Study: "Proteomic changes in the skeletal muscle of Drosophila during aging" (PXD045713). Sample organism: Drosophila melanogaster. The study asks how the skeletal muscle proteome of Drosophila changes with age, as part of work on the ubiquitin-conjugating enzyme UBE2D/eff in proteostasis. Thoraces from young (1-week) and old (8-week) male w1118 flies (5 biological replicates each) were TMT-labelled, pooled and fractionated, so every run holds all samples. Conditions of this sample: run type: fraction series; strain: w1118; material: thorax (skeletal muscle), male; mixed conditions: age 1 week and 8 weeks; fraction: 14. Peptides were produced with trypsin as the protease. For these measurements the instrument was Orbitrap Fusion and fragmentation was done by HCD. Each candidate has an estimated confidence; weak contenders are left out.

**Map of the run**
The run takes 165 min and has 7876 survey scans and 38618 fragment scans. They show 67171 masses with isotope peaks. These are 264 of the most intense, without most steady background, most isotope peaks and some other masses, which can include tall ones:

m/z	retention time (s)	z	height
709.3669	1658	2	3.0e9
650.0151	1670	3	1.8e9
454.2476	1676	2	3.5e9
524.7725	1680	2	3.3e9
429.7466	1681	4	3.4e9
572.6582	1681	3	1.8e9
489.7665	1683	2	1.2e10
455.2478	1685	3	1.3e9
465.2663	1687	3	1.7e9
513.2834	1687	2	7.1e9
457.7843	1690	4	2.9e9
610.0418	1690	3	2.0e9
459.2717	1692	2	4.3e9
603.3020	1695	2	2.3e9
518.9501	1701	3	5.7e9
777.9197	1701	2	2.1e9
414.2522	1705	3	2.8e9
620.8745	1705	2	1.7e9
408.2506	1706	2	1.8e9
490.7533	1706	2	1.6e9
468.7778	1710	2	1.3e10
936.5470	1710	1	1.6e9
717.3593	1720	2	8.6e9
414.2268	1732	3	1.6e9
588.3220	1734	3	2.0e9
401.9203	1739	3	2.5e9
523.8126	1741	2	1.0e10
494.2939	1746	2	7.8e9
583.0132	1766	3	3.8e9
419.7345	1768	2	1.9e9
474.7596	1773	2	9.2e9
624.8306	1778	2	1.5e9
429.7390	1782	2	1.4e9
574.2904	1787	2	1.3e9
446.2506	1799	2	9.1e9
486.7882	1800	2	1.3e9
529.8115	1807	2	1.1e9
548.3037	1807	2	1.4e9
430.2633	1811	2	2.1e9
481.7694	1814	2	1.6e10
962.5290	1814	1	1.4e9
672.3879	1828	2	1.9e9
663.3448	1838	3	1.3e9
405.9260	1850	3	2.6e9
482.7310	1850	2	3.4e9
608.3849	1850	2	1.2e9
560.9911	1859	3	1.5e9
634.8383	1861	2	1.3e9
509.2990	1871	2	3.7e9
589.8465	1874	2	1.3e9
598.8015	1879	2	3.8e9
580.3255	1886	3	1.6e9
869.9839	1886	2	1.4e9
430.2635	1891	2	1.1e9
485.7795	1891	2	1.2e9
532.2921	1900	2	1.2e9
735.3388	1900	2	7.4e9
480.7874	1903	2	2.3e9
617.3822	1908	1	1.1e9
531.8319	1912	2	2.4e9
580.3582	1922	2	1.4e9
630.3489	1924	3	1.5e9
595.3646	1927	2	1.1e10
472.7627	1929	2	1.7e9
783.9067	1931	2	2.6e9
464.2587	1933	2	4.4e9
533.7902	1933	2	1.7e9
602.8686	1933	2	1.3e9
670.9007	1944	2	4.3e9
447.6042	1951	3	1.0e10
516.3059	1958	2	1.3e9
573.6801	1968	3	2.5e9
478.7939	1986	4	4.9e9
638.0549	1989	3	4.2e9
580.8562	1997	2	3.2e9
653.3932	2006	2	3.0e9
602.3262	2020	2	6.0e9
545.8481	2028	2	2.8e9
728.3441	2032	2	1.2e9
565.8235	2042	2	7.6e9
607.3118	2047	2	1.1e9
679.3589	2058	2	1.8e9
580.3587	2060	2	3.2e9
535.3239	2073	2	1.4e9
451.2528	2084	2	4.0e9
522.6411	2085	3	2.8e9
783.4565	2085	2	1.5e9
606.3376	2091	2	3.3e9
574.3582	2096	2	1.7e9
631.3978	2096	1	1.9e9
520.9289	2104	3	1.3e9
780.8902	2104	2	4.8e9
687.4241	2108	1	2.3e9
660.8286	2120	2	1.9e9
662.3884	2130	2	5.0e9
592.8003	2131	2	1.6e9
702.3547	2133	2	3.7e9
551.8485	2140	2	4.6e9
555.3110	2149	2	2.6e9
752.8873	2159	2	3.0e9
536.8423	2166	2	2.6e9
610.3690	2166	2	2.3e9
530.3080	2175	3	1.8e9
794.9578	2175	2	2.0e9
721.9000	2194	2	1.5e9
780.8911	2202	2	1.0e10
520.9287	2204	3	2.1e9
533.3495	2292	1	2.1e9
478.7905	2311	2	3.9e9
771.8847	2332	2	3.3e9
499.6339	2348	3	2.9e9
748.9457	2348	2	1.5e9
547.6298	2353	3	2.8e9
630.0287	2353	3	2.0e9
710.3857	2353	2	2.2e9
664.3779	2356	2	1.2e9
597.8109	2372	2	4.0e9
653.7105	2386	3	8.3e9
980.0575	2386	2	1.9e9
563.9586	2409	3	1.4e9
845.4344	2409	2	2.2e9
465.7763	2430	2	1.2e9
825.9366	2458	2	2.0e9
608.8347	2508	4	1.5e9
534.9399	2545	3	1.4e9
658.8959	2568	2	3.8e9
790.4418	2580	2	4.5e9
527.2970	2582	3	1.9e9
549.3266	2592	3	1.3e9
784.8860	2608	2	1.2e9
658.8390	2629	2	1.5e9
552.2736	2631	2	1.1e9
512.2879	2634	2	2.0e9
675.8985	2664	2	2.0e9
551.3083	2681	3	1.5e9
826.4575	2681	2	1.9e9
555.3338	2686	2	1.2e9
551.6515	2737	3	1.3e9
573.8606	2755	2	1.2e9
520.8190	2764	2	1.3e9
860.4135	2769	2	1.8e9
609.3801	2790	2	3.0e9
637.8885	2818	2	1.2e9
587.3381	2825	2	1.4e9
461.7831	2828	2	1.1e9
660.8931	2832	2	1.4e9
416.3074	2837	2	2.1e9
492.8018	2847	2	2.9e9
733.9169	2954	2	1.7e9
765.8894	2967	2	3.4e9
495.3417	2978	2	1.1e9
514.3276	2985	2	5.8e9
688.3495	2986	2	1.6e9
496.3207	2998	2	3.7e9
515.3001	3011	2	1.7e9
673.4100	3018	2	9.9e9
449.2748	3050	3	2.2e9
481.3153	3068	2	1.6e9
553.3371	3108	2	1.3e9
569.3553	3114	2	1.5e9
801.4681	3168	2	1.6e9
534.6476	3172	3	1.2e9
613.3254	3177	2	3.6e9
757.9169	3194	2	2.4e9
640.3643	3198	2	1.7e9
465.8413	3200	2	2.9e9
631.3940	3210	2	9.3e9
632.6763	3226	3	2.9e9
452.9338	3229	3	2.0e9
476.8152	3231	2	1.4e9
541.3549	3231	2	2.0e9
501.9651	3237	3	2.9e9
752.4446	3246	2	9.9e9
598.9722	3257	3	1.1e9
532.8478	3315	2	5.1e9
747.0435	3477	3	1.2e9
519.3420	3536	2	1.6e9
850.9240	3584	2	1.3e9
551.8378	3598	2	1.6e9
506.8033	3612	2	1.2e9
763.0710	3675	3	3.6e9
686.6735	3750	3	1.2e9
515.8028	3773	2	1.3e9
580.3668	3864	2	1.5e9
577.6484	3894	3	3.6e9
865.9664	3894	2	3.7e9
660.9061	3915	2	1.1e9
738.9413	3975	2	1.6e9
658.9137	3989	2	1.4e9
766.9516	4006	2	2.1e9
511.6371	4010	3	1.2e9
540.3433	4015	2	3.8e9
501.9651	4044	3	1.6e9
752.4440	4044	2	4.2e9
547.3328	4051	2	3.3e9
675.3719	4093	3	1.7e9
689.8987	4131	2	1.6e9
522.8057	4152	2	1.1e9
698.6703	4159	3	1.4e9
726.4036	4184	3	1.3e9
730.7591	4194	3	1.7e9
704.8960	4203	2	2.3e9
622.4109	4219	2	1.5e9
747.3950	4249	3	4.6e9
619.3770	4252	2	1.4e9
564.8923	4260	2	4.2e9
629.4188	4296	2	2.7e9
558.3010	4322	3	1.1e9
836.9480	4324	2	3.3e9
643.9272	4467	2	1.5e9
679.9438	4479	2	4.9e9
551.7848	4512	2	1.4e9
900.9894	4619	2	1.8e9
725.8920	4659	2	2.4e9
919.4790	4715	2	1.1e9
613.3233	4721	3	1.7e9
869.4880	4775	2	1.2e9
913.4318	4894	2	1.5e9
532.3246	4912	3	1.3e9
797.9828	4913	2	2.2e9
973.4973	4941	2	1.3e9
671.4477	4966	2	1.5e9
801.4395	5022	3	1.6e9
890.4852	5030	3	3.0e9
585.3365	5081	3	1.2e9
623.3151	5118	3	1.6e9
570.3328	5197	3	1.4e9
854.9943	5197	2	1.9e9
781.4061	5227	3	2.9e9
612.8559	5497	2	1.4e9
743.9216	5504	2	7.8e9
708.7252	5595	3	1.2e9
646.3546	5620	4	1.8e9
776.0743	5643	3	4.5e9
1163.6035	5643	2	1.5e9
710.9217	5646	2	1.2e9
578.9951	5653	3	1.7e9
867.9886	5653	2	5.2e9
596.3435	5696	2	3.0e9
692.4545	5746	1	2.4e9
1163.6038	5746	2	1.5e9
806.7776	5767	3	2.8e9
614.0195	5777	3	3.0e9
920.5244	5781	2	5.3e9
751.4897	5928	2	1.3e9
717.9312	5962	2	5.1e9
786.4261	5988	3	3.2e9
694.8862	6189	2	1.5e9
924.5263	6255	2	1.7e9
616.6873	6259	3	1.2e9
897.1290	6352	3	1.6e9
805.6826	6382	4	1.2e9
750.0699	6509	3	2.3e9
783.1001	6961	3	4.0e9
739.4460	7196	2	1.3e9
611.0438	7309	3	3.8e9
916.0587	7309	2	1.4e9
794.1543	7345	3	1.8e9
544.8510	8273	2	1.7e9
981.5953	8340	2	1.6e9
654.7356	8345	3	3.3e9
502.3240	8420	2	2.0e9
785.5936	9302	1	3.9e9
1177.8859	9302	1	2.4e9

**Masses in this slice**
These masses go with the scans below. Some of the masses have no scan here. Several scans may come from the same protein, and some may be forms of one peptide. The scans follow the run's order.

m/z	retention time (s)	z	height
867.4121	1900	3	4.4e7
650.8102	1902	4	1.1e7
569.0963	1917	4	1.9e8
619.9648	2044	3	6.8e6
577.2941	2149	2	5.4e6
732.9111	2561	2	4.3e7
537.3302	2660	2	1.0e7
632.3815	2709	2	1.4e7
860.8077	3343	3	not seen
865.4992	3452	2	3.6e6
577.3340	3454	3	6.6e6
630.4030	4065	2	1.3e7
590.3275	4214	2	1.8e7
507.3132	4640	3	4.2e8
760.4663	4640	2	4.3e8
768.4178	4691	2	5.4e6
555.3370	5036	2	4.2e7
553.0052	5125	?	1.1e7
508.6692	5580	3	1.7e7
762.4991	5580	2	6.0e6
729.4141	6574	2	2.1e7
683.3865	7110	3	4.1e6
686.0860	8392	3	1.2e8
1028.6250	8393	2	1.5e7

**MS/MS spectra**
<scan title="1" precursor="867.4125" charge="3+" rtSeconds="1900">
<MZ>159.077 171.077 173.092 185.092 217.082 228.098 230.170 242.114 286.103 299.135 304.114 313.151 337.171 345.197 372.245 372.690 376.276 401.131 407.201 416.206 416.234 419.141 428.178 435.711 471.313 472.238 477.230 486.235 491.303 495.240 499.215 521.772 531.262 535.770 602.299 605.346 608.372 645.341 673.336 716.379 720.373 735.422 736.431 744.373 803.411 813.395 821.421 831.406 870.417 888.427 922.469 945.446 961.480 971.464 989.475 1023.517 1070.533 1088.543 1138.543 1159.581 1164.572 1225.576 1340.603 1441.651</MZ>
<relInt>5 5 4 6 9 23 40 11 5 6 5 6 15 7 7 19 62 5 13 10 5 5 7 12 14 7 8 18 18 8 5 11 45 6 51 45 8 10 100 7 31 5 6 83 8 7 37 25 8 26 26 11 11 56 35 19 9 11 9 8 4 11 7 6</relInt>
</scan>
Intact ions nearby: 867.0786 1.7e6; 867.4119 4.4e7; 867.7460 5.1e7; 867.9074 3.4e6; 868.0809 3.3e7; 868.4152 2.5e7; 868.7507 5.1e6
What each peak is: internal AS = 159.077 | internal AT = 173.092 | internal TD = 217.082 | cleaved tag = 230.170 | internal TDS-H2O = 286.103 | internal TDS = 304.114 | b1 = 345.197 | y1 = 376.276 | b2 = 416.234 | internal TDSD = 419.141 | y2 = 491.303 | b3 = 531.262 | b4 = 602.299 | y3 = 605.346 | a5 = 645.341 | b5 = 673.336 | a6 = 716.379 | y4 = 720.373 | b6 = 744.373 | y5-H2O = 803.411 | b7-H2O = 813.395 | y5 = 821.421 | b7 = 831.406 | b8-H2O = 870.417 | b8 = 888.427 | y6 = 922.469 | a9 = 961.480 | b9-H2O = 971.464 | b9 = 989.475 | y7 = 1023.517 | b10-H2O = 1070.533 | b10 = 1088.543 | y8 = 1138.543 | b11 = 1159.581 | y9 = 1225.576 | y10 = 1340.603 | y11 = 1441.651
Hits:
  [TMT6plex]-DADAAASGTVATDSDTTTDNDK[TMT6plex] | 99%
Source protein: Caseinolytic protease chaperone subunit, isoform C (ClpX, A0A0B4LID7)

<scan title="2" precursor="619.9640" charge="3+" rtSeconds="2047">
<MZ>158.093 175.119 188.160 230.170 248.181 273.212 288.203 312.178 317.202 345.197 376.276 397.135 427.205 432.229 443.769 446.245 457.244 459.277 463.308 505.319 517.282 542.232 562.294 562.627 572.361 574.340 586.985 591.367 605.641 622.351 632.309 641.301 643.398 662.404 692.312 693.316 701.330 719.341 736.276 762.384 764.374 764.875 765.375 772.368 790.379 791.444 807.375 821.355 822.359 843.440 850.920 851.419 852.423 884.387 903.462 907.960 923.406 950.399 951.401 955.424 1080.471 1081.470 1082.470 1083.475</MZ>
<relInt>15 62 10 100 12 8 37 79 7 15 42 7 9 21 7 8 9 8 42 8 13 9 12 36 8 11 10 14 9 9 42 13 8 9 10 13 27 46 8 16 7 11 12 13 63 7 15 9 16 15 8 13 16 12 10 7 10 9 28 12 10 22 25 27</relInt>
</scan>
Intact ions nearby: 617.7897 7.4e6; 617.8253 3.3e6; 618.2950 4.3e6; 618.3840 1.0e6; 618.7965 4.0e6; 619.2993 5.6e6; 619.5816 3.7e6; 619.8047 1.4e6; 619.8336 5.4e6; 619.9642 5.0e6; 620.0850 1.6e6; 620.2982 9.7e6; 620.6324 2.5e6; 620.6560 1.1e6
What each peak is: y1-NH3 = 158.093 | y1 = 175.119 | cleaved tag = 230.170 | y2 = 312.178 | a1 = 317.202 | b1 = 345.197 | y3 = 427.205 | b2 = 446.245 | b3 = 517.282 | y4 = 542.232 | b4 = 632.309 | y5 = 641.301 | b5-H2O = 701.330 | b5 = 719.341 | a6 = 762.384 | b6-H2O = 772.368 | b6 = 790.379 | y7 = 884.387 | b7 = 903.462 | y8 = 955.424
Hits:
  [TMT6plex]-DTADSALANEVDDHR | 99%
Source protein: IP18173p (Sec20, Q9VNI9)

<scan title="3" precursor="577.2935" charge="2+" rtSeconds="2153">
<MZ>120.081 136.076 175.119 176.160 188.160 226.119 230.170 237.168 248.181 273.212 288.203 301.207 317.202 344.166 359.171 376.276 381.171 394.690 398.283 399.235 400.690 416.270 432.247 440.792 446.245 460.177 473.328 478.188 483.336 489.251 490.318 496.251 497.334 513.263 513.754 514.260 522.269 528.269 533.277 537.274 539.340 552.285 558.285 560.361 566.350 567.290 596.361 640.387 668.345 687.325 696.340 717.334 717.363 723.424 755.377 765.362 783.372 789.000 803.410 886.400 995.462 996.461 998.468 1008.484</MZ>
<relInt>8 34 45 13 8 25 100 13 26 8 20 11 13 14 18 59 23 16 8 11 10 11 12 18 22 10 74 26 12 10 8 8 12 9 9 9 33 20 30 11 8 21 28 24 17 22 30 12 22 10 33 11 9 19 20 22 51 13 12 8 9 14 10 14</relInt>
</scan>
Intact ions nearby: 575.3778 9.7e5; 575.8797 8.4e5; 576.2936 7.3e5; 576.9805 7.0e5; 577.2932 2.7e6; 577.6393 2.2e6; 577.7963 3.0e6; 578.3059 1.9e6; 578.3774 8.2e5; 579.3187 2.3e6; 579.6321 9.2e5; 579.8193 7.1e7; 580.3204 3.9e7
What each peak is: Imm-F = 120.081 | y1 = 175.119 | cleaved tag = 230.170 | a1 = 273.212 | b1 = 301.207 | b2 = 432.247 | y4 = 496.251
Hits:
  [TMT6plex]-AMPESSFR | 40%
Source protein: HEAT repeat-containing protein 1 homolog (Heatr1, Q9VM75), if the peptide is right

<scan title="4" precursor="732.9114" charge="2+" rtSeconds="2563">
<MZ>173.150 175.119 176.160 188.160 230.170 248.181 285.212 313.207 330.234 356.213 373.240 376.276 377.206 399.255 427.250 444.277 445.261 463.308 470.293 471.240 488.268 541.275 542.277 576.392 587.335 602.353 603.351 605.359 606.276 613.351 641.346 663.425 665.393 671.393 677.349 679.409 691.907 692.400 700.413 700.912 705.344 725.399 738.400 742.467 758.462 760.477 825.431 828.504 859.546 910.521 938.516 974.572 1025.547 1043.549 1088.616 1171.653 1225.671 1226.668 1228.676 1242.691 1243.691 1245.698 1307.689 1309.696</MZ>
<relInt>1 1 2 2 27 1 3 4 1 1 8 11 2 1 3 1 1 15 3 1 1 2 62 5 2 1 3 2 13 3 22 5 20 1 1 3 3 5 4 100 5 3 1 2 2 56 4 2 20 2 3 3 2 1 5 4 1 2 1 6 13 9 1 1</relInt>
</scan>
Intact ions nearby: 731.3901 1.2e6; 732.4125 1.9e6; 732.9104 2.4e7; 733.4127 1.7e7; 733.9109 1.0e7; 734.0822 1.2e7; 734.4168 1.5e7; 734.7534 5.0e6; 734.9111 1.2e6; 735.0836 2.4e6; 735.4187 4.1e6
What each peak is: cleaved tag = 230.170 | y1 = 376.276 | b1 = 377.206 | b2-CH4SO = 427.250 | y2 = 463.308 | b3-CH4SO = 542.277 | y3 = 576.392 | b3 = 606.276 | b4-CH4SO = 641.346 | y4 = 663.425 | a4 = 677.349 | precursor-CH4SO 2+ = 700.912 | b4 = 705.344 | b5-CH4SO = 738.400 | y5-H2O = 742.467 | y5 = 760.477 | b6-CH4SO = 825.431 | y6 = 859.546 | b7-CH4SO = 938.516 | y7 = 974.572 | b8-CH4SO = 1025.547 | y8 = 1088.616
Hits:
  [TMT6plex]-M[Oxidation]NDVPSISK[TMT6plex] | 99%
Source protein: GH01142p (Dmel\CG11400, Q7JV39)

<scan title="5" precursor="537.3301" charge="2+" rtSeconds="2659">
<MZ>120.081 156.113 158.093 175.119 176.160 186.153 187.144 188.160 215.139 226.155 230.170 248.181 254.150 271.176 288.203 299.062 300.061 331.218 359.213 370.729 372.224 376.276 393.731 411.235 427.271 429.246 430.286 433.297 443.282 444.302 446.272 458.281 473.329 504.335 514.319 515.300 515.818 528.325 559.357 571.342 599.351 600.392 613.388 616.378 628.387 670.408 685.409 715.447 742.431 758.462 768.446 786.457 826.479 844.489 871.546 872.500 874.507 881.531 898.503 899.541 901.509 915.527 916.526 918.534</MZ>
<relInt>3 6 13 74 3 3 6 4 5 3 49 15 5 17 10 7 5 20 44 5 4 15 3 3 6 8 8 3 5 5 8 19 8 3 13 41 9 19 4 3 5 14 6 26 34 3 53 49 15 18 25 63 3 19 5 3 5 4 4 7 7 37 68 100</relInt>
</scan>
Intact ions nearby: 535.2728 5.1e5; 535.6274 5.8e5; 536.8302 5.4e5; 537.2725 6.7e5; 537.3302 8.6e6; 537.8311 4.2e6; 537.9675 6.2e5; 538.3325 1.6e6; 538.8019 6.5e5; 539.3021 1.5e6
What each peak is: y1-NH3 = 158.093 | y1 = 175.119 | internal TI-CO = 187.144 | internal TI = 215.139 | cleaved tag = 230.170 | y2-NH3 = 271.176 | y2 = 288.203 | a1 = 331.218 | b1 = 359.213 | y3-NH3 = 372.224 | y4-NH3 = 429.246 | a2 = 430.286 | y4 = 446.272 | b2 = 458.281 | b3 = 515.300 | precursor-H2O 2+ = 528.325 | y5 = 559.357 | y6-NH3 = 599.351 | a4 = 600.392 | y6 = 616.378 | b4 = 628.387 | b5 = 685.409 | y7 = 715.447 | a6 = 758.462 | b6-H2O = 768.446 | b6 = 786.457 | a7 = 871.546 | b7-H2O = 881.531 | b7 = 899.541
Hits:
  [TMT6plex]-EVGIGTIR | 99%
Source protein: Isoform K of Inositol hexakisphosphate and diphosphoinositol-pentakisphosphate kinase (l(1)G0196, Q9VR59-7) (or a close relative)

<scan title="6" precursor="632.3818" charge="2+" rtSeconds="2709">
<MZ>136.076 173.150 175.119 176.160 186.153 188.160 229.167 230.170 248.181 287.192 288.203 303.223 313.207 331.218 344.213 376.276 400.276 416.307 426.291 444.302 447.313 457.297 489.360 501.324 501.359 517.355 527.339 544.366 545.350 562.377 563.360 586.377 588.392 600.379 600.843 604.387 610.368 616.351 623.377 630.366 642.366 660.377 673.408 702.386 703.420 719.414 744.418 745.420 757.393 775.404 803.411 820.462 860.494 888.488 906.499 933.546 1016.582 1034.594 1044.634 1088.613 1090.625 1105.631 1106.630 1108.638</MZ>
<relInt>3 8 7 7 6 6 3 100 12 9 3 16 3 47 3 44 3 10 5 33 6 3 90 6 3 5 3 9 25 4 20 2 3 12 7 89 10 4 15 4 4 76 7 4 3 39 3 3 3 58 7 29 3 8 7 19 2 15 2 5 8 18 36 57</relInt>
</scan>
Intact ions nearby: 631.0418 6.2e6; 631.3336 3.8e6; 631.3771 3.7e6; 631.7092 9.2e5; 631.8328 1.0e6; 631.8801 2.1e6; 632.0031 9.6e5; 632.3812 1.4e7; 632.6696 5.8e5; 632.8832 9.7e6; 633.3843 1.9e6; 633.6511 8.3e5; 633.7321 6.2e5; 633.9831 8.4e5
What each peak is: cleaved tag = 230.170 | a1 = 303.223 | b1 = 331.218 | y1 = 376.276 | a2 = 416.307 | b2-H2O = 426.291 | b2 = 444.302 | y2 = 489.360 | a3 = 517.355 | b3-H2O = 527.339 | b3 = 545.350 | y3-H2O = 586.377 | y3 = 604.387 | precursor-H2O 2+ = 623.377 | b4-H2O = 642.366 | b4 = 660.377 | y4-NH3 = 702.386 | y4 = 719.414 | b5-H2O = 757.393 | b5 = 775.404 | y5 = 820.462 | a6 = 860.494 | b6 = 888.488 | y6 = 933.546
Hits:
  [TMT6plex]-TLTDDLK[TMT6plex] | 99%
Source protein: RE74917p (tobi, Q9VBR6)

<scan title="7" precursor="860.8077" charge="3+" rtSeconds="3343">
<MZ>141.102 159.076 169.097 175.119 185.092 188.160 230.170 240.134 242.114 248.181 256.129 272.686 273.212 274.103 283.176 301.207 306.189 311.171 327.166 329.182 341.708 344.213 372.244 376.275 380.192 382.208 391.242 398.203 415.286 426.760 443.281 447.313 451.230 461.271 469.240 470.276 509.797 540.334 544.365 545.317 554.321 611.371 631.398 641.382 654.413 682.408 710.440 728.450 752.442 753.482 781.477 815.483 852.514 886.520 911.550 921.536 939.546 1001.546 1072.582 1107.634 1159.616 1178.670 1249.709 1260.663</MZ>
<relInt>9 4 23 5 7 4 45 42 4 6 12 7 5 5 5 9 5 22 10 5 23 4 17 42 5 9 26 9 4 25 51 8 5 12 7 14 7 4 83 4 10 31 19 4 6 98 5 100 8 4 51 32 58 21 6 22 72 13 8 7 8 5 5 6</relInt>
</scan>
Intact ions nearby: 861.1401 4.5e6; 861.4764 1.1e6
What each peak is: internal AP-CO = 141.102 | internal AS = 159.076 | internal AP = 169.097 | internal SP = 185.092 | cleaved tag = 230.170 | internal AAP = 240.134 | internal ASP = 256.129 | y3 2+ = 272.686 | a1 = 273.212 | internal SAD = 274.103 | b1 = 301.207 | internal AAPA = 311.171 | internal ASPA = 327.166 | internal AVAS = 329.182 | b2 = 372.244 | y1 = 376.275 | internal PAAAA = 382.208 | a3 = 415.286 | b3 = 443.281 | y2 = 447.313 | b4 = 540.334 | y3 = 544.365 | b5 = 611.371 | y4 = 631.398 | a6 = 654.413 | b6 = 682.408 | y5-H2O = 710.440 | y5 = 728.450 | a7 = 753.482 | b7 = 781.477 | y6 = 815.483 | b8 = 852.514 | y7 = 886.520 | a9 = 911.550 | b9-H2O = 921.536 | b9 = 939.546 | y8 = 1001.546 | y9 = 1072.582 | b11 = 1107.634 | y10 = 1159.616 | b12 = 1178.670 | b13 = 1249.709 | y11 = 1260.663
Hits:
  [TMT6plex]-AAAPAAVASPAAAATSADASPSPAK[TMT6plex] | 99%
Source protein: Zinc finger protein on ecdysone puffs (Pep, P41073)

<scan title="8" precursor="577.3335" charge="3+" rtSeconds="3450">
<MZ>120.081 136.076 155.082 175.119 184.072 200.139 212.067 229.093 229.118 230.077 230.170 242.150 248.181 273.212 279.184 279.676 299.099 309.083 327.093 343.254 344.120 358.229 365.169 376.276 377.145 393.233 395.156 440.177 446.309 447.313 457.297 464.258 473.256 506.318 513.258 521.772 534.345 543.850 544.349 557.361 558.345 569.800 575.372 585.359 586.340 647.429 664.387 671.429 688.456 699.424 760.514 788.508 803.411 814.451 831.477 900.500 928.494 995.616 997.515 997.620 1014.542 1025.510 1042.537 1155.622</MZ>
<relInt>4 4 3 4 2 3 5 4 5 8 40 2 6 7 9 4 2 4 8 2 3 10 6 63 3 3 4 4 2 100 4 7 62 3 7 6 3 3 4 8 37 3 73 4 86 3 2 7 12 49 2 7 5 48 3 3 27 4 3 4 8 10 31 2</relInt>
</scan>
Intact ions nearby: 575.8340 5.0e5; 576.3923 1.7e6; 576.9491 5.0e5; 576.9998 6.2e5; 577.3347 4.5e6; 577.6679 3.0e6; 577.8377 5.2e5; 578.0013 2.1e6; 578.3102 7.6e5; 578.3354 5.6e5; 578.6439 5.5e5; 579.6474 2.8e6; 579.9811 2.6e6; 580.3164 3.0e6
What each peak is: internal NN = 229.093 | internal DL = 229.118 | internal DN = 230.077 | cleaved tag = 230.170 | internal LQ = 242.150 | y3-NH3 2+ = 279.676 | internal DNN = 344.120 | b1 = 358.229 | y1 = 376.276 | y2 = 447.313 | b2 = 473.256 | y3-H2O = 557.361 | a3 = 558.345 | y3 = 575.372 | b3 = 586.340 | y4-NH3 = 671.429 | y4 = 688.456 | b4 = 699.424 | b5 = 814.451 | a6 = 900.500 | b6 = 928.494 | y7-NH3 = 1014.542 | b7-NH3 = 1025.510 | b7 = 1042.537 | b8 = 1155.622
Hits:
  [TMT6plex]-QDLIDNNLQAK[TMT6plex] | 99%
Source protein: IP18173p (Sec20, Q9VNI9)

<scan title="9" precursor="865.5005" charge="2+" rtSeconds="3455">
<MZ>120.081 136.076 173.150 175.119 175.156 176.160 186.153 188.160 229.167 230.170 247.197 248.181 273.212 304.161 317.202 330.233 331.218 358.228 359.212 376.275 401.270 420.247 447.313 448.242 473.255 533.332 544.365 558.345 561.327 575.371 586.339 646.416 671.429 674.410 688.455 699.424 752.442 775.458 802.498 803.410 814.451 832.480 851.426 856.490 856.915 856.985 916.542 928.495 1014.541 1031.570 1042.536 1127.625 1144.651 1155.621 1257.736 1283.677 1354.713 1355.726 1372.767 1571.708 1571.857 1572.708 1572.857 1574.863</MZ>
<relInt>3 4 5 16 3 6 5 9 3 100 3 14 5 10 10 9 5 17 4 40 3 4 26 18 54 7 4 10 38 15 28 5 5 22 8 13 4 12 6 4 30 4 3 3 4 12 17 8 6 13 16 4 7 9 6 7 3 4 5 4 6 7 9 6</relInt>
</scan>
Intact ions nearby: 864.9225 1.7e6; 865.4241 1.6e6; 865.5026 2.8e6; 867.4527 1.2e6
The same neutral mass as scan 8, in a different charge state and at about the same time. Recurring here: that scan's b5, b6, b7, b8, y1, y2, y3 and y4.
What each peak is: cleaved tag = 230.170 | a1 = 330.233 | b1 = 358.228 | y1 = 376.275 | y2 = 447.313 | b2 = 473.255 | a3 = 558.345 | y3 = 575.371 | b3 = 586.339 | y4-NH3 = 671.429 | y4 = 688.455 | b4 = 699.424 | y5 = 802.498 | b5 = 814.451 | precursor-H2O 2+ = 856.490 | precursor-NH3 2+ = 856.985 | y6 = 916.542 | b6 = 928.495 | y7-NH3 = 1014.541 | y7 = 1031.570 | b7 = 1042.536 | y8-NH3 = 1127.625 | y8 = 1144.651 | b8 = 1155.621 | y9 = 1257.736 | b9 = 1283.677 | b10 = 1354.713 | y10-NH3 = 1355.726 | y10 = 1372.767
Hits:
  [TMT6plex]-QDLIDNNLQAK[TMT6plex] | 99%
Source protein: IP18173p (Sec20, Q9VNI9)

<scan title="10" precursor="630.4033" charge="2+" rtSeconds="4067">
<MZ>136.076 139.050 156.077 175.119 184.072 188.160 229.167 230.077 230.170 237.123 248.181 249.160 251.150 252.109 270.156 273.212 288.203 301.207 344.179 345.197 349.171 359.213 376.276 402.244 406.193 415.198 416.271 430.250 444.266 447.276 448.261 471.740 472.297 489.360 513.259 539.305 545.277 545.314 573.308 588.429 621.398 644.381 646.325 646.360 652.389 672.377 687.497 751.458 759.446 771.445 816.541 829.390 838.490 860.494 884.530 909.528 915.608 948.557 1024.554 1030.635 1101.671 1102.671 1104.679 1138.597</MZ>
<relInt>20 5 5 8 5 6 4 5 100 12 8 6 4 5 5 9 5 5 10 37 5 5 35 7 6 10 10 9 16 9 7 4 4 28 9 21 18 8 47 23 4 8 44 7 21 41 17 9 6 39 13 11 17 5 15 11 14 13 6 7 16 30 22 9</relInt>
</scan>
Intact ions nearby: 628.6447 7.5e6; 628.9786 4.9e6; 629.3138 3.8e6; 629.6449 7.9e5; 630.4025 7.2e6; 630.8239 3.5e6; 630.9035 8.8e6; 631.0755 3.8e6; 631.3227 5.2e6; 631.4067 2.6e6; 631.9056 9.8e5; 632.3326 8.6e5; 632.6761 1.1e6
What each peak is: cleaved tag = 230.170 | b1 = 345.197 | y1 = 376.276 | a2 = 416.271 | b2 = 444.266 | y2 = 489.360 | a3 = 545.314 | b3 = 573.308 | y3 = 588.429 | precursor-H2O 2+ = 621.398 | a4 = 644.381 | b4 = 672.377 | y4 = 687.497 | b5 = 771.445 | y5 = 816.541 | b6 = 884.530 | y6 = 915.608
Hits:
  [TMT6plex]-DVEVVLK[TMT6plex] | 99%
Source protein: Intermembrane lipid transfer protein Vps13D (Vps13D, Q9VU08)

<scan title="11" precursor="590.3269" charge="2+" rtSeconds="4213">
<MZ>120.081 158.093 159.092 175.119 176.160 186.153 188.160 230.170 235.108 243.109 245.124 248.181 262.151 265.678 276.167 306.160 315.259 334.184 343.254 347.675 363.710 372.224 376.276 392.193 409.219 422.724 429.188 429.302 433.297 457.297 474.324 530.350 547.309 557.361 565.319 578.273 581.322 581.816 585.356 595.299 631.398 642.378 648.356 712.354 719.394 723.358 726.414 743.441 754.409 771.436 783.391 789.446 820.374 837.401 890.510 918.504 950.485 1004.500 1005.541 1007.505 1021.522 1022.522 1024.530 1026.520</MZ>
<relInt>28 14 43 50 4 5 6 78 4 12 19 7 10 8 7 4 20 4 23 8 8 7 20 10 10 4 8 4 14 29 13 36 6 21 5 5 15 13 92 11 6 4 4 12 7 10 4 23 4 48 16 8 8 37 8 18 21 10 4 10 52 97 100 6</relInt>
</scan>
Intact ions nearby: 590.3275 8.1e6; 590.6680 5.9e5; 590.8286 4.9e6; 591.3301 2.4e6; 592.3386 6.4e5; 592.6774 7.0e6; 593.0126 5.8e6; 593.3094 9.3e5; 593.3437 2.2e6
What each peak is: Imm-F = 120.081 | y1-NH3 = 158.093 | Imm-W = 159.092 | y1 = 175.119 | cleaved tag = 230.170 | internal FS = 235.108 | internal NQ = 243.109 | y2-NH3 = 245.124 | y2 = 262.151 | a1 = 315.259 | b1 = 343.254 | y3-NH3 = 392.193 | y3 = 409.219 | internal NQW = 429.188 | a2 = 429.302 | b2 = 457.297 | a3 = 557.361 | y4-NH3 = 578.273 | precursor-H2O 2+ = 581.322 | precursor-NH3 2+ = 581.816 | b3 = 585.356 | y4 = 595.299 | y5 = 723.358 | a4 = 743.441 | b4-NH3 = 754.409 | b4 = 771.436 | y6-NH3 = 820.374 | y6 = 837.401 | a5 = 890.510 | b5 = 918.504 | b6 = 1005.541
Hits:
  [TMT6plex]-LNQWFSR | 99%
Source protein: Jabba, isoform C (Jabba, B7YZK5)

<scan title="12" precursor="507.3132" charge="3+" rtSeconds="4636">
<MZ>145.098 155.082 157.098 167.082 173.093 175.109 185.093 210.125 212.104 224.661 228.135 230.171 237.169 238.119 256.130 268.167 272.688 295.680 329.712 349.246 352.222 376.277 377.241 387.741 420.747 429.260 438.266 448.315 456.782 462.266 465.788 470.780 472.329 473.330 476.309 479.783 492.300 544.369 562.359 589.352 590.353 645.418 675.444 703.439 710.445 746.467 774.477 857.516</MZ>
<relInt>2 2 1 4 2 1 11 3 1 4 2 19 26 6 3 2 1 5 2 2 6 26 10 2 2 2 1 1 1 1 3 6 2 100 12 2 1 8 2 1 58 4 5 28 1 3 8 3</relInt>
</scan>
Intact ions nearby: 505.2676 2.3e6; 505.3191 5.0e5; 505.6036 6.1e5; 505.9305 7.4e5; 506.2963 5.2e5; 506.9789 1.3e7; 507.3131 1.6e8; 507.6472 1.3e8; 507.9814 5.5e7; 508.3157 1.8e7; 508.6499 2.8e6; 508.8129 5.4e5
What each peak is: internal AT-CO = 145.098 | internal AT-H2O = 155.082 | internal AT = 173.093 | internal NL = 228.135 | cleaved tag = 230.171 | y2 2+ = 237.169 | y3 2+ = 272.688 | a1 = 349.246 | y1 = 376.277 | b1 = 377.241 | a2 = 448.315 | y2 = 473.330 | b2 = 476.309 | y3 = 544.369 | a3 = 562.359 | b3 = 590.353 | y4 = 645.418 | a4 = 675.444 | b4 = 703.439 | y5 = 746.467 | b5 = 774.477 | b6-H2O = 857.516
Hits:
  [TMT6plex]-FVNLATTAPK[TMT6plex] | 99%
Source protein: BcDNA.GH08860 (Tps1, Q9Y119)

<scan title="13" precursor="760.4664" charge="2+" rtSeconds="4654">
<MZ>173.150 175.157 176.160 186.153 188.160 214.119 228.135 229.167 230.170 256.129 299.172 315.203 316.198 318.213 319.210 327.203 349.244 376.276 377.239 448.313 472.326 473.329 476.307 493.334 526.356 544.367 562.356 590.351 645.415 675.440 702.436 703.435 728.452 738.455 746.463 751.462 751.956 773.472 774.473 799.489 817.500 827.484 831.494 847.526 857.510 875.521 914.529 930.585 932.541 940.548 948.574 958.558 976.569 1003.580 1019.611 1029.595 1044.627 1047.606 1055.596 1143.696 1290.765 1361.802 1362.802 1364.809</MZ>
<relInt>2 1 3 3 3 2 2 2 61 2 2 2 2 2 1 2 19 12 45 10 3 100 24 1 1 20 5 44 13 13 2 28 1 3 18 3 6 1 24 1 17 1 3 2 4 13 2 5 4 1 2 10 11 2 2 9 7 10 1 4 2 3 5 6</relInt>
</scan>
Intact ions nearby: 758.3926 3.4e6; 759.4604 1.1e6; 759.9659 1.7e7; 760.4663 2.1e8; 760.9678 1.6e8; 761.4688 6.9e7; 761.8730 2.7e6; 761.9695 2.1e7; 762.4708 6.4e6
Same neutral mass as scan 12, in a different charge state and at about the same time. Recurring here: that scan's b3, b4, b5, y1, y2, y3, y4 and y5.
What each peak is: internal VN = 214.119 | internal NL = 228.135 | cleaved tag = 230.170 | internal NLA = 299.172 | internal VNL = 327.203 | a1 = 349.244 | y1 = 376.276 | b1 = 377.239 | a2 = 448.313 | y2 = 473.329 | b2 = 476.307 | y3-H2O = 526.356 | y3 = 544.367 | a3 = 562.356 | b3 = 590.351 | y4 = 645.415 | a4 = 675.440 | b4 = 703.435 | y5-H2O = 728.452 | y5 = 746.463 | precursor-H2O 2+ = 751.462 | precursor-NH3 2+ = 751.956 | b5 = 774.473 | y6-H2O = 799.489 | y6 = 817.500 | a6 = 847.526 | b6-H2O = 857.510 | b6 = 875.521 | y7 = 930.585 | a7 = 948.574 | b7-H2O = 958.558 | b7 = 976.569 | a8 = 1019.611 | b8-H2O = 1029.595 | y8 = 1044.627 | b8 = 1047.606 | y9 = 1143.696
Hits:
  [TMT6plex]-FVNLATTAPK[TMT6plex] | 99%
Source protein: BcDNA.GH08860 (Tps1, Q9Y119)

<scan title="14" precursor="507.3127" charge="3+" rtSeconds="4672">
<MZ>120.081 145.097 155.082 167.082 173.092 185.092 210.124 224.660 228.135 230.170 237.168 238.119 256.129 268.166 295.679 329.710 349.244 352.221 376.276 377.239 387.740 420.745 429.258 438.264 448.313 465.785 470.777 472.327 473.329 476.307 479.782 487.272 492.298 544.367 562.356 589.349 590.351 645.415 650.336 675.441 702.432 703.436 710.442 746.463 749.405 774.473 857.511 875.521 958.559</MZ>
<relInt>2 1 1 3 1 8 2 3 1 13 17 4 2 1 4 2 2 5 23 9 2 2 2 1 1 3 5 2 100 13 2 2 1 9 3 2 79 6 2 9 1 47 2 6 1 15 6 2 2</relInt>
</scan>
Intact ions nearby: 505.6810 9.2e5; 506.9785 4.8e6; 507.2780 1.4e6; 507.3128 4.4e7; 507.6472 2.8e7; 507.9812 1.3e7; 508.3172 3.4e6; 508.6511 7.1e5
Same precursor as scan 12. Shared peaks include that scan's b4, b5, y1, y2, y2 2+, y3, y4 and y5.
What each peak is: Imm-F = 120.081 | internal AT-CO = 145.097 | internal AT-H2O = 155.082 | internal AT = 173.092 | internal NL = 228.135 | cleaved tag = 230.170 | y2 2+ = 237.168 | a1 = 349.244 | y1 = 376.276 | b1 = 377.239 | a2 = 448.313 | y2 = 473.329 | b2 = 476.307 | y3 = 544.367 | a3 = 562.356 | b3 = 590.351 | y4 = 645.415 | a4 = 675.441 | b4 = 703.436 | y5 = 746.463 | b5 = 774.473 | b6-H2O = 857.511 | b6 = 875.521 | b7-H2O = 958.559
Hits:
  [TMT6plex]-FVNLATTAPK[TMT6plex] | 99%
Source protein: BcDNA.GH08860 (Tps1, Q9Y119)

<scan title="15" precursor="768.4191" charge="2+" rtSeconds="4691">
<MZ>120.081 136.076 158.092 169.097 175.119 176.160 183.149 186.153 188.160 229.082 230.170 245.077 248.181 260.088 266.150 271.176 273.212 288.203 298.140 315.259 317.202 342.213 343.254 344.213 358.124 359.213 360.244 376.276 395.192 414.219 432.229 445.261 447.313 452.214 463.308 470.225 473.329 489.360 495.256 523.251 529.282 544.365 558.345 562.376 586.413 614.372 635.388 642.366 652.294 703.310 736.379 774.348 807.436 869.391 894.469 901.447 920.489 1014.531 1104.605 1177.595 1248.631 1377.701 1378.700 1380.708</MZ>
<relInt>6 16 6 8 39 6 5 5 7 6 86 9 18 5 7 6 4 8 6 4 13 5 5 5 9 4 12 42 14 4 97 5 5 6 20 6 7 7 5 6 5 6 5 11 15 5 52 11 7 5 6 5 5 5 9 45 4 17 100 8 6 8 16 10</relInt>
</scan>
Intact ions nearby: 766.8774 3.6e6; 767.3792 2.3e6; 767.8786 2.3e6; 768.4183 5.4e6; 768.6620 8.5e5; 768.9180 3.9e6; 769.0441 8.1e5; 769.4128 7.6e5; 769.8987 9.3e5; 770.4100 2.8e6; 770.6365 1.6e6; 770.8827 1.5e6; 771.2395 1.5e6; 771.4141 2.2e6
What each peak is: Imm-Y = 136.076 | y1-NH3 = 158.092 | y1 = 175.119 | cleaved tag = 230.170 | internal SGD = 260.088 | y2-NH3 = 271.176 | y2 = 288.203 | b1 = 317.202 | y3-NH3 = 342.213 | b2-H2O = 414.219 | b2 = 432.229 | internal PLSGD = 470.225 | b3 = 529.282 | a4 = 614.372 | y5 = 635.388 | b4 = 642.366 | y7 = 807.436 | y8 = 894.469 | b7 = 901.447 | b8 = 1014.531 | y10 = 1104.605 | b9 = 1177.595 | b10 = 1248.631
Hits:
  [TMT6plex]-SDPLSGDLYALR | 99%
Source protein: Probable cytochrome P450 317a1 (Cyp317a1, Q9V776)

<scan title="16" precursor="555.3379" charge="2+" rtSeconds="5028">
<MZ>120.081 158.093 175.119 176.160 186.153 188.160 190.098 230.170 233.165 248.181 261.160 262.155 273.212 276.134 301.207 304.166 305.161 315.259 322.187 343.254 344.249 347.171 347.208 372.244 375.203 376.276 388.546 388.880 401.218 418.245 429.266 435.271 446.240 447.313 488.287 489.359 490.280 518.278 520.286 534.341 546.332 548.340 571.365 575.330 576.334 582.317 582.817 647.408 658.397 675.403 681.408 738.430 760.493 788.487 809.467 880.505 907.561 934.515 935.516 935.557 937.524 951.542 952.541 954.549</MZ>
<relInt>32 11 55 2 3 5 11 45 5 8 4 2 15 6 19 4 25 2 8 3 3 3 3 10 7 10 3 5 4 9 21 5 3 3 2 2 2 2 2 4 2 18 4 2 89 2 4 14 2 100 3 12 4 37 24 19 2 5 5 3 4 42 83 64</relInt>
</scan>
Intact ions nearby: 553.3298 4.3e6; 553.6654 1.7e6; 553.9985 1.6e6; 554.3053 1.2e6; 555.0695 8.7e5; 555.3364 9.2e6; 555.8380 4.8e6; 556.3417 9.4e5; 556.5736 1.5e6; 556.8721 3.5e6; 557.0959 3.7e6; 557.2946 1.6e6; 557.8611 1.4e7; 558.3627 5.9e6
What each peak is: Imm-F = 120.081 | y1-NH3 = 158.093 | y1 = 175.119 | cleaved tag = 230.170 | internal IF-CO = 233.165 | internal IF = 261.160 | a1 = 273.212 | internal AGF = 276.134 | b1 = 301.207 | internal GFV = 304.166 | y2-NH3 = 305.161 | y2 = 322.187 | a2 = 344.249 | b2 = 372.244 | internal AGFV = 375.203 | y3-NH3 = 418.245 | b3 = 429.266 | y3 = 435.271 | y4 = 534.341 | precursor-H2O 2+ = 546.332 | a4 = 548.340 | b4 = 576.334 | a5 = 647.408 | b5 = 675.403 | y5 = 681.408 | y6 = 738.430 | a6 = 760.493 | b6 = 788.487 | y7 = 809.467 | a7 = 907.561 | b7 = 935.557
Hits:
  [TMT6plex]-AAGFVIFR | 99%
Source protein: Bis(5'-nucleosyl)-tetraphosphatase [asymmetrical] (CG31713, Q4V6G5)

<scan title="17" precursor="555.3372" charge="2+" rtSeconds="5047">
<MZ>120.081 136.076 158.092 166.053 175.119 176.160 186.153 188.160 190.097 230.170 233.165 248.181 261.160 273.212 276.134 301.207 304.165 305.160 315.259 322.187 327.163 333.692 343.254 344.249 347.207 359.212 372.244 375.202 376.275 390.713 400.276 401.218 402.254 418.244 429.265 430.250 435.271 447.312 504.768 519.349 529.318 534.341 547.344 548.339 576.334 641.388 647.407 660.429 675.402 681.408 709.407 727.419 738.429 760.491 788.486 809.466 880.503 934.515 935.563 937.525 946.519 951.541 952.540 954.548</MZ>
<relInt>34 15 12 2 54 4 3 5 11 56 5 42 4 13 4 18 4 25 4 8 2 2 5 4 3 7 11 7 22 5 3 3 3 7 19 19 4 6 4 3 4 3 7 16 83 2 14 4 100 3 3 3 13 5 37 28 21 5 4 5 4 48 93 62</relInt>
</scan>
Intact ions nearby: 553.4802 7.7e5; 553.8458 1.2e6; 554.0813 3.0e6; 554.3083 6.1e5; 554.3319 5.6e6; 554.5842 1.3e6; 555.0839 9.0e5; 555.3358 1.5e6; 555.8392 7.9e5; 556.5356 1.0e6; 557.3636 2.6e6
The same precursor as scan 16 and at about the same time. Shared peaks include scan 16's b7, y1, y2, y3, y4, y5, y6 and y7.
What each peak is: Imm-F = 120.081 | y1-NH3 = 158.092 | y1 = 175.119 | cleaved tag = 230.170 | internal IF-CO = 233.165 | internal IF = 261.160 | a1 = 273.212 | internal AGF = 276.134 | b1 = 301.207 | internal GFV = 304.165 | y2-NH3 = 305.160 | y2 = 322.187 | a2 = 344.249 | b2 = 372.244 | internal AGFV = 375.202 | y3-NH3 = 418.244 | b3 = 429.265 | y3 = 435.271 | y4 = 534.341 | a4 = 548.339 | b4 = 576.334 | a5 = 647.407 | b5 = 675.402 | y5 = 681.408 | y6 = 738.429 | a6 = 760.491 | b6 = 788.486 | y7 = 809.466 | b7 = 935.563
Hits:
  [TMT6plex]-AAGFVIFR | 99%
Source protein: Bis(5'-nucleosyl)-tetraphosphatase [asymmetrical] (CG31713, Q4V6G5)

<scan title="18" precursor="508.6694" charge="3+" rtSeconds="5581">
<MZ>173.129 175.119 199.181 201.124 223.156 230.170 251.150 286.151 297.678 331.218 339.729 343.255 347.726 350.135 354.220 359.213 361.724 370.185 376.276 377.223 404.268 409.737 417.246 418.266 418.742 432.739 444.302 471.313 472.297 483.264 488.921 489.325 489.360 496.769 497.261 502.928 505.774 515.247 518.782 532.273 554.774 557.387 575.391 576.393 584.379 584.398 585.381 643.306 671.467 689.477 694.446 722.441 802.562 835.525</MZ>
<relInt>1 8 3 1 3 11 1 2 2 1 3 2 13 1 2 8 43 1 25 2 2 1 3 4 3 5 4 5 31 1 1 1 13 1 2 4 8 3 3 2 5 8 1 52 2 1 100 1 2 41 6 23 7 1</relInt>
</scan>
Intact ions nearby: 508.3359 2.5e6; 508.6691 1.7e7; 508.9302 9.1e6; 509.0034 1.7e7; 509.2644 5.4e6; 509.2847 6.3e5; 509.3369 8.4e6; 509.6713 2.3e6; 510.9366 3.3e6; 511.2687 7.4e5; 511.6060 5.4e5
What each peak is: internal IS-CO = 173.129 | internal IS = 201.124 | internal LH-CO = 223.156 | cleaved tag = 230.170 | internal LH = 251.150 | a1 = 331.218 | b1 = 359.213 | b4 2+ = 361.724 | y1 = 376.276 | b5 2+ = 418.266 | a2 = 444.302 | b2 = 472.297 | y2 = 489.360 | a3 = 557.387 | y3 = 576.393 | b3 = 585.381 | y4-H2O = 671.467 | y4 = 689.477 | a4 = 694.446 | b4 = 722.441 | y5 = 802.562 | b5 = 835.525
Hits:
  [TMT6plex]-ELLHIISIK[TMT6plex] | 99%
Source protein: Isoform K of Inositol hexakisphosphate and diphosphoinositol-pentakisphosphate kinase (l(1)G0196, Q9VR59-7) (or a close relative)

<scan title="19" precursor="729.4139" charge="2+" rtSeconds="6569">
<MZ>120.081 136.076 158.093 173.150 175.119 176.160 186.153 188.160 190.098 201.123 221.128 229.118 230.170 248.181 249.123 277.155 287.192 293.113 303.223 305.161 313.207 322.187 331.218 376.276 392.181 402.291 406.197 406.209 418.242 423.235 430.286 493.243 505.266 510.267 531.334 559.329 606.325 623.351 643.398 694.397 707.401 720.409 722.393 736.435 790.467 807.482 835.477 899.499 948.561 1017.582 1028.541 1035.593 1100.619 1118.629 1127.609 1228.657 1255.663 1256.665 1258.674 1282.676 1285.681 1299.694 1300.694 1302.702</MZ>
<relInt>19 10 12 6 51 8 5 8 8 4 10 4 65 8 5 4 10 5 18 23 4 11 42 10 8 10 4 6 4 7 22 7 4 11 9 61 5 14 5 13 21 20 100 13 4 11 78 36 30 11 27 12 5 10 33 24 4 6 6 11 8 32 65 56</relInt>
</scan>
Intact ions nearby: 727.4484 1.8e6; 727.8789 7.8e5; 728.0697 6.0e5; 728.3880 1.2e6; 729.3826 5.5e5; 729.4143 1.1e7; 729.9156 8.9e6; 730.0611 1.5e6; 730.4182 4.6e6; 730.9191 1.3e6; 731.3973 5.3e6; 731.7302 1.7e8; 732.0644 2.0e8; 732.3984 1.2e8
What each peak is: Imm-F = 120.081 | Imm-Y = 136.076 | y1-NH3 = 158.093 | y1 = 175.119 | internal LS = 201.123 | internal TF-CO = 221.128 | internal VE = 229.118 | cleaved tag = 230.170 | internal TF = 249.123 | internal YI = 277.155 | internal EY = 293.113 | a1 = 303.223 | y2-NH3 = 305.161 | y2 = 322.187 | b1 = 331.218 | internal VEY = 392.181 | a2 = 402.291 | internal EYI = 406.197 | y3-NH3 = 406.209 | y3 = 423.235 | b2 = 430.286 | y4-NH3 = 493.243 | internal VEYI = 505.266 | y4 = 510.267 | a3 = 531.334 | b3 = 559.329 | y5-NH3 = 606.325 | y5 = 623.351 | a4 = 694.397 | precursor-H2O 2+ = 720.409 | b4 = 722.393 | y6 = 736.435 | a5 = 807.482 | b5 = 835.477 | y7 = 899.499 | b6 = 948.561 | b7-H2O = 1017.582 | y8 = 1028.541 | b7 = 1035.593 | b8-H2O = 1118.629 | y9 = 1127.609
Hits:
  [TMT6plex]-TVEYILSTFR | 99%
Source protein: Peroxin 11 (Pex11ab, Q7JZE1)

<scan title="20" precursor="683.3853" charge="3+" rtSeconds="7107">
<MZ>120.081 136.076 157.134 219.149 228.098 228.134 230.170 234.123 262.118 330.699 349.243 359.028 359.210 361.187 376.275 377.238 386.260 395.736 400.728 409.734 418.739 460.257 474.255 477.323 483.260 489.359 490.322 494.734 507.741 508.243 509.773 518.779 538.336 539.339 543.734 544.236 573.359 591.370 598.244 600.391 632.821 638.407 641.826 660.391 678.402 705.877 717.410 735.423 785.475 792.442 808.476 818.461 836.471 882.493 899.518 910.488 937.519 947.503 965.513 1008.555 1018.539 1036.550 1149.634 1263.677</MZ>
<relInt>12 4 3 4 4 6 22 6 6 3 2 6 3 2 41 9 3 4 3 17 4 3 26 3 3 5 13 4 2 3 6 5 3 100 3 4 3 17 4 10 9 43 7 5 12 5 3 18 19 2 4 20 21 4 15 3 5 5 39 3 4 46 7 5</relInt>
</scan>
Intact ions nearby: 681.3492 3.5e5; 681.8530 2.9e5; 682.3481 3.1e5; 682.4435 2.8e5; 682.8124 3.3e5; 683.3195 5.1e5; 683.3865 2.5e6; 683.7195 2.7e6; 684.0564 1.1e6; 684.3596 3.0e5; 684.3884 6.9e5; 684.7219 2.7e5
What each peak is: Imm-F = 120.081 | Imm-Y = 136.076 | internal LN = 228.134 | cleaved tag = 230.170 | internal NF-CO = 234.123 | internal NF = 262.118 | a1 = 349.243 | internal NFV = 361.187 | y1 = 376.275 | b1 = 377.238 | b2 = 490.322 | y2 = 539.339 | b3-H2O = 573.359 | b3 = 591.370 | y3 = 638.407 | b4-H2O = 660.391 | b4 = 678.402 | b5-H2O = 717.410 | b5 = 735.423 | y4 = 785.475 | a6 = 808.476 | b6-H2O = 818.461 | b6 = 836.471 | y5-NH3 = 882.493 | y5 = 899.518 | a7 = 937.519 | b7-H2O = 947.503 | b7 = 965.513 | a8 = 1008.555 | b8-H2O = 1018.539 | b8 = 1036.550 | b9 = 1149.634 | b10 = 1263.677
Hits:
  [TMT6plex]-FLTSGTEALNFVYK[TMT6plex] | 99%
Source protein: Intermembrane lipid transfer protein Vps13D (Vps13D, Q9VU08)

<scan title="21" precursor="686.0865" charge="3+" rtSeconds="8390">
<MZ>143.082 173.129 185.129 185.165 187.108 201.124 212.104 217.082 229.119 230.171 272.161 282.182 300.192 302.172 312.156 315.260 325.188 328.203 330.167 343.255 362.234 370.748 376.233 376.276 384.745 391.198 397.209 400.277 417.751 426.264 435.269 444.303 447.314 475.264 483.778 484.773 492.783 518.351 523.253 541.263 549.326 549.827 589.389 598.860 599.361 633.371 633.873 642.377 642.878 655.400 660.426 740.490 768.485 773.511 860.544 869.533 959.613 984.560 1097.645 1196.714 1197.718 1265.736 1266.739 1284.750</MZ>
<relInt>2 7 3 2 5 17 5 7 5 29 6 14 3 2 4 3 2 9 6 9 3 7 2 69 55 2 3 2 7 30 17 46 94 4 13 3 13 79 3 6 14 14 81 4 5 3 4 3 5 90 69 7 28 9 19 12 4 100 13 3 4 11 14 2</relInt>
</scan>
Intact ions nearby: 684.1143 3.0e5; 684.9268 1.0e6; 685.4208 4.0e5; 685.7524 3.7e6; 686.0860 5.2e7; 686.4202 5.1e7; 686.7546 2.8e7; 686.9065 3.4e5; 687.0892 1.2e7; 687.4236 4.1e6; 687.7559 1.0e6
What each peak is: internal AA = 143.082 | internal SI-CO = 173.129 | internal IA = 185.129 | internal VS = 187.108 | internal SI = 201.124 | internal PN = 212.104 | internal TD = 217.082 | internal DI = 229.119 | cleaved tag = 230.171 | internal SIA = 272.161 | internal IVS-H2O = 282.182 | internal IVS = 300.192 | internal ITD-H2O = 312.156 | a1 = 315.260 | internal PNI = 325.188 | internal ITD = 330.167 | b1 = 343.255 | y1 = 376.276 | b2 = 444.303 | y2 = 447.314 | y3 = 518.351 | internal PNITD = 541.263 | y4 = 589.389 | b4 = 655.400 | y5 = 660.426 | a5 = 740.490 | b5 = 768.485 | y6 = 773.511 | y7 = 860.544 | b6 = 869.533 | y8 = 959.613 | b7 = 984.560 | b8 = 1097.645 | b9 = 1196.714 | b9 iso1 = 1197.718 | b10-H2O = 1265.736 | b10-H2O iso1 = 1266.739
Hits:
  [TMT6plex]-LTPNITDIVSIAAAAK[TMT6plex] | 99%
Source protein: Dihydropyrimidine dehydrogenase [NADP(+)] (su(r), Q4TWT4)

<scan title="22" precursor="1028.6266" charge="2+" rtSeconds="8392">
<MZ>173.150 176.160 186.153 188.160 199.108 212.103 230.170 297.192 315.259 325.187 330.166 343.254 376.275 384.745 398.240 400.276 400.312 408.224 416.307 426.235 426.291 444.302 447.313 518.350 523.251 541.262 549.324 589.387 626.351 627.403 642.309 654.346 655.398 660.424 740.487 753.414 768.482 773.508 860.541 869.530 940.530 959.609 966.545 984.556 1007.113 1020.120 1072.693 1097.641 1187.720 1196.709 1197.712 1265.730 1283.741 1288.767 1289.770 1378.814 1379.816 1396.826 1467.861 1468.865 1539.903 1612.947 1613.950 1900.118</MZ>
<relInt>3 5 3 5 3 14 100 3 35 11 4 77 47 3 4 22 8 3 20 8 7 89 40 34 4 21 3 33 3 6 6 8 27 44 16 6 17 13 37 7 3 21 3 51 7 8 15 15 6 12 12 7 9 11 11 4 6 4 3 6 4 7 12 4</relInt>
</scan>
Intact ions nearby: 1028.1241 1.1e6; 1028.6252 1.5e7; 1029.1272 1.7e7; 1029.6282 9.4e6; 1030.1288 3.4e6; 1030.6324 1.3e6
The same neutral mass as scan 21, at another charge and at about the same time. Recurring here: that scan's y1, y2, y3, y4, y5, y6, y7 and y8.
What each peak is: internal TP = 199.108 | internal PN = 212.103 | cleaved tag = 230.170 | a1 = 315.259 | internal PNI = 325.187 | internal ITD = 330.166 | b1 = 343.254 | y1 = 376.275 | a2 = 416.307 | internal TPNI = 426.235 | b2-H2O = 426.291 | b2 = 444.302 | y2 = 447.313 | y3 = 518.350 | internal PNITD = 541.262 | y4 = 589.387 | a4 = 627.403 | internal PNITDI = 654.346 | b4 = 655.398 | y5 = 660.424 | a5 = 740.487 | b5 = 768.482 | y6 = 773.508 | y7 = 860.541 | b6 = 869.530 | y8 = 959.609 | b7-H2O = 966.545 | b7 = 984.556 | precursor-NH3 2+ = 1020.120 | y9 = 1072.693 | b8 = 1097.641 | y10 = 1187.720 | b9 = 1196.709 | b9 iso1 = 1197.712 | b10-H2O = 1265.730 | b10 = 1283.741 | y11 = 1288.767 | y11 iso1 = 1289.770 | b11-H2O = 1378.814 | b11-H2O iso1 = 1379.816 | b11 = 1396.826 | b12 = 1467.861 | y14 = 1612.947 | y14 iso1 = 1613.950
Hits:
  [TMT6plex]-LTPNITDIVSIAAAAK[TMT6plex] | 99%
Source protein: Dihydropyrimidine dehydrogenase [NADP(+)] (su(r), Q4TWT4)

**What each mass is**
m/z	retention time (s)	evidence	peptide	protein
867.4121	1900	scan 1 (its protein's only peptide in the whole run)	[TMT6plex]-DADAAASGTVATDSDTTTDNDK[TMT6plex]	ClpX (rests on one peptide)
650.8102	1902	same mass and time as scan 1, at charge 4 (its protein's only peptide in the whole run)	[TMT6plex]-DADAAASGTVATDSDTTTDNDK[TMT6plex]	ClpX (rests on one peptide)
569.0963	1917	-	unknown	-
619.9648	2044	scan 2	[TMT6plex]-DTADSALANEVDDHR	Sec20
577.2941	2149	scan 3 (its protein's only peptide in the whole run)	[TMT6plex]-AMPESSFR (only a guess)	Heatr1, if the peptide is right (rests on one peptide)
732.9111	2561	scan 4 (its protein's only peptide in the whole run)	[TMT6plex]-M[Oxidation]NDVPSISK[TMT6plex]	GH01142p (Q7JV39) (rests on one peptide)
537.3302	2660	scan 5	[TMT6plex]-EVGIGTIR	Isoform K of Inositol hexakisphosphate and diphosphoinositol-pentakisphosphate kinase (Q9VR59-7) (or a close relative)
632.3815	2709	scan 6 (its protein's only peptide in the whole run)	[TMT6plex]-TLTDDLK[TMT6plex]	tobi (rests on one peptide)
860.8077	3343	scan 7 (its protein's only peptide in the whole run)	[TMT6plex]-AAAPAAVASPAAAATSADASPSPAK[TMT6plex]	Pep (rests on one peptide)
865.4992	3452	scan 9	[TMT6plex]-QDLIDNNLQAK[TMT6plex]	Sec20
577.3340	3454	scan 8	[TMT6plex]-QDLIDNNLQAK[TMT6plex]	Sec20
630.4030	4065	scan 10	[TMT6plex]-DVEVVLK[TMT6plex]	Vps13D
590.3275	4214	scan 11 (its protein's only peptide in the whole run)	[TMT6plex]-LNQWFSR	Jabba (rests on one peptide)
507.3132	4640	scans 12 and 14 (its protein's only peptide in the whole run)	[TMT6plex]-FVNLATTAPK[TMT6plex]	Tps1 (rests on one peptide)
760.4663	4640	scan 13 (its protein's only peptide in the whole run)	[TMT6plex]-FVNLATTAPK[TMT6plex]	Tps1 (rests on one peptide)
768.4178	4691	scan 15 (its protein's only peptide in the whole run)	[TMT6plex]-SDPLSGDLYALR	Cyp317a1 (rests on one peptide)
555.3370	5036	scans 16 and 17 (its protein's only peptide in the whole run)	[TMT6plex]-AAGFVIFR	Bis(5'-nucleosyl)-tetraphosphatase [asymmetrical] (Q4V6G5) (rests on one peptide)
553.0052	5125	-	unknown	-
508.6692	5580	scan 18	[TMT6plex]-ELLHIISIK[TMT6plex]	Isoform K of Inositol hexakisphosphate and diphosphoinositol-pentakisphosphate kinase (Q9VR59-7) (or a close relative)
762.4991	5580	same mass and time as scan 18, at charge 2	[TMT6plex]-ELLHIISIK[TMT6plex]	Isoform K of Inositol hexakisphosphate and diphosphoinositol-pentakisphosphate kinase (Q9VR59-7) (or a close relative)
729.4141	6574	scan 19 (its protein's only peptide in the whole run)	[TMT6plex]-TVEYILSTFR	Pex11ab (rests on one peptide)
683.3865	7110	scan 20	[TMT6plex]-FLTSGTEALNFVYK[TMT6plex]	Vps13D
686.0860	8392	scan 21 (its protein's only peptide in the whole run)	[TMT6plex]-LTPNITDIVSIAAAAK[TMT6plex]	su(r) (rests on one peptide)
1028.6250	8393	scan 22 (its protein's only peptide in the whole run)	[TMT6plex]-LTPNITDIVSIAAAAK[TMT6plex]	su(r) (rests on one peptide)

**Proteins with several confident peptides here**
- Scans 2, 8 and 9: 2 peptides of IP18173p (Sec20, Q9VNI9). These scans cover residues 13-23 and 66-80 of its 227 residues.
- Scans 5 and 18: 2 peptides of Isoform K of Inositol hexakisphosphate and diphosphoinositol-pentakisphosphate kinase (l(1)G0196, Q9VR59-7). These scans cover residues 700-708 and 1452-1459 of its 1846 residues. Each could also come from a close relative.
- Scans 10 and 20: 2 peptides of Intermembrane lipid transfer protein Vps13D (Vps13D, Q9VU08). These scans cover residues 1501-1507 and 1733-1746 of its 3919 residues.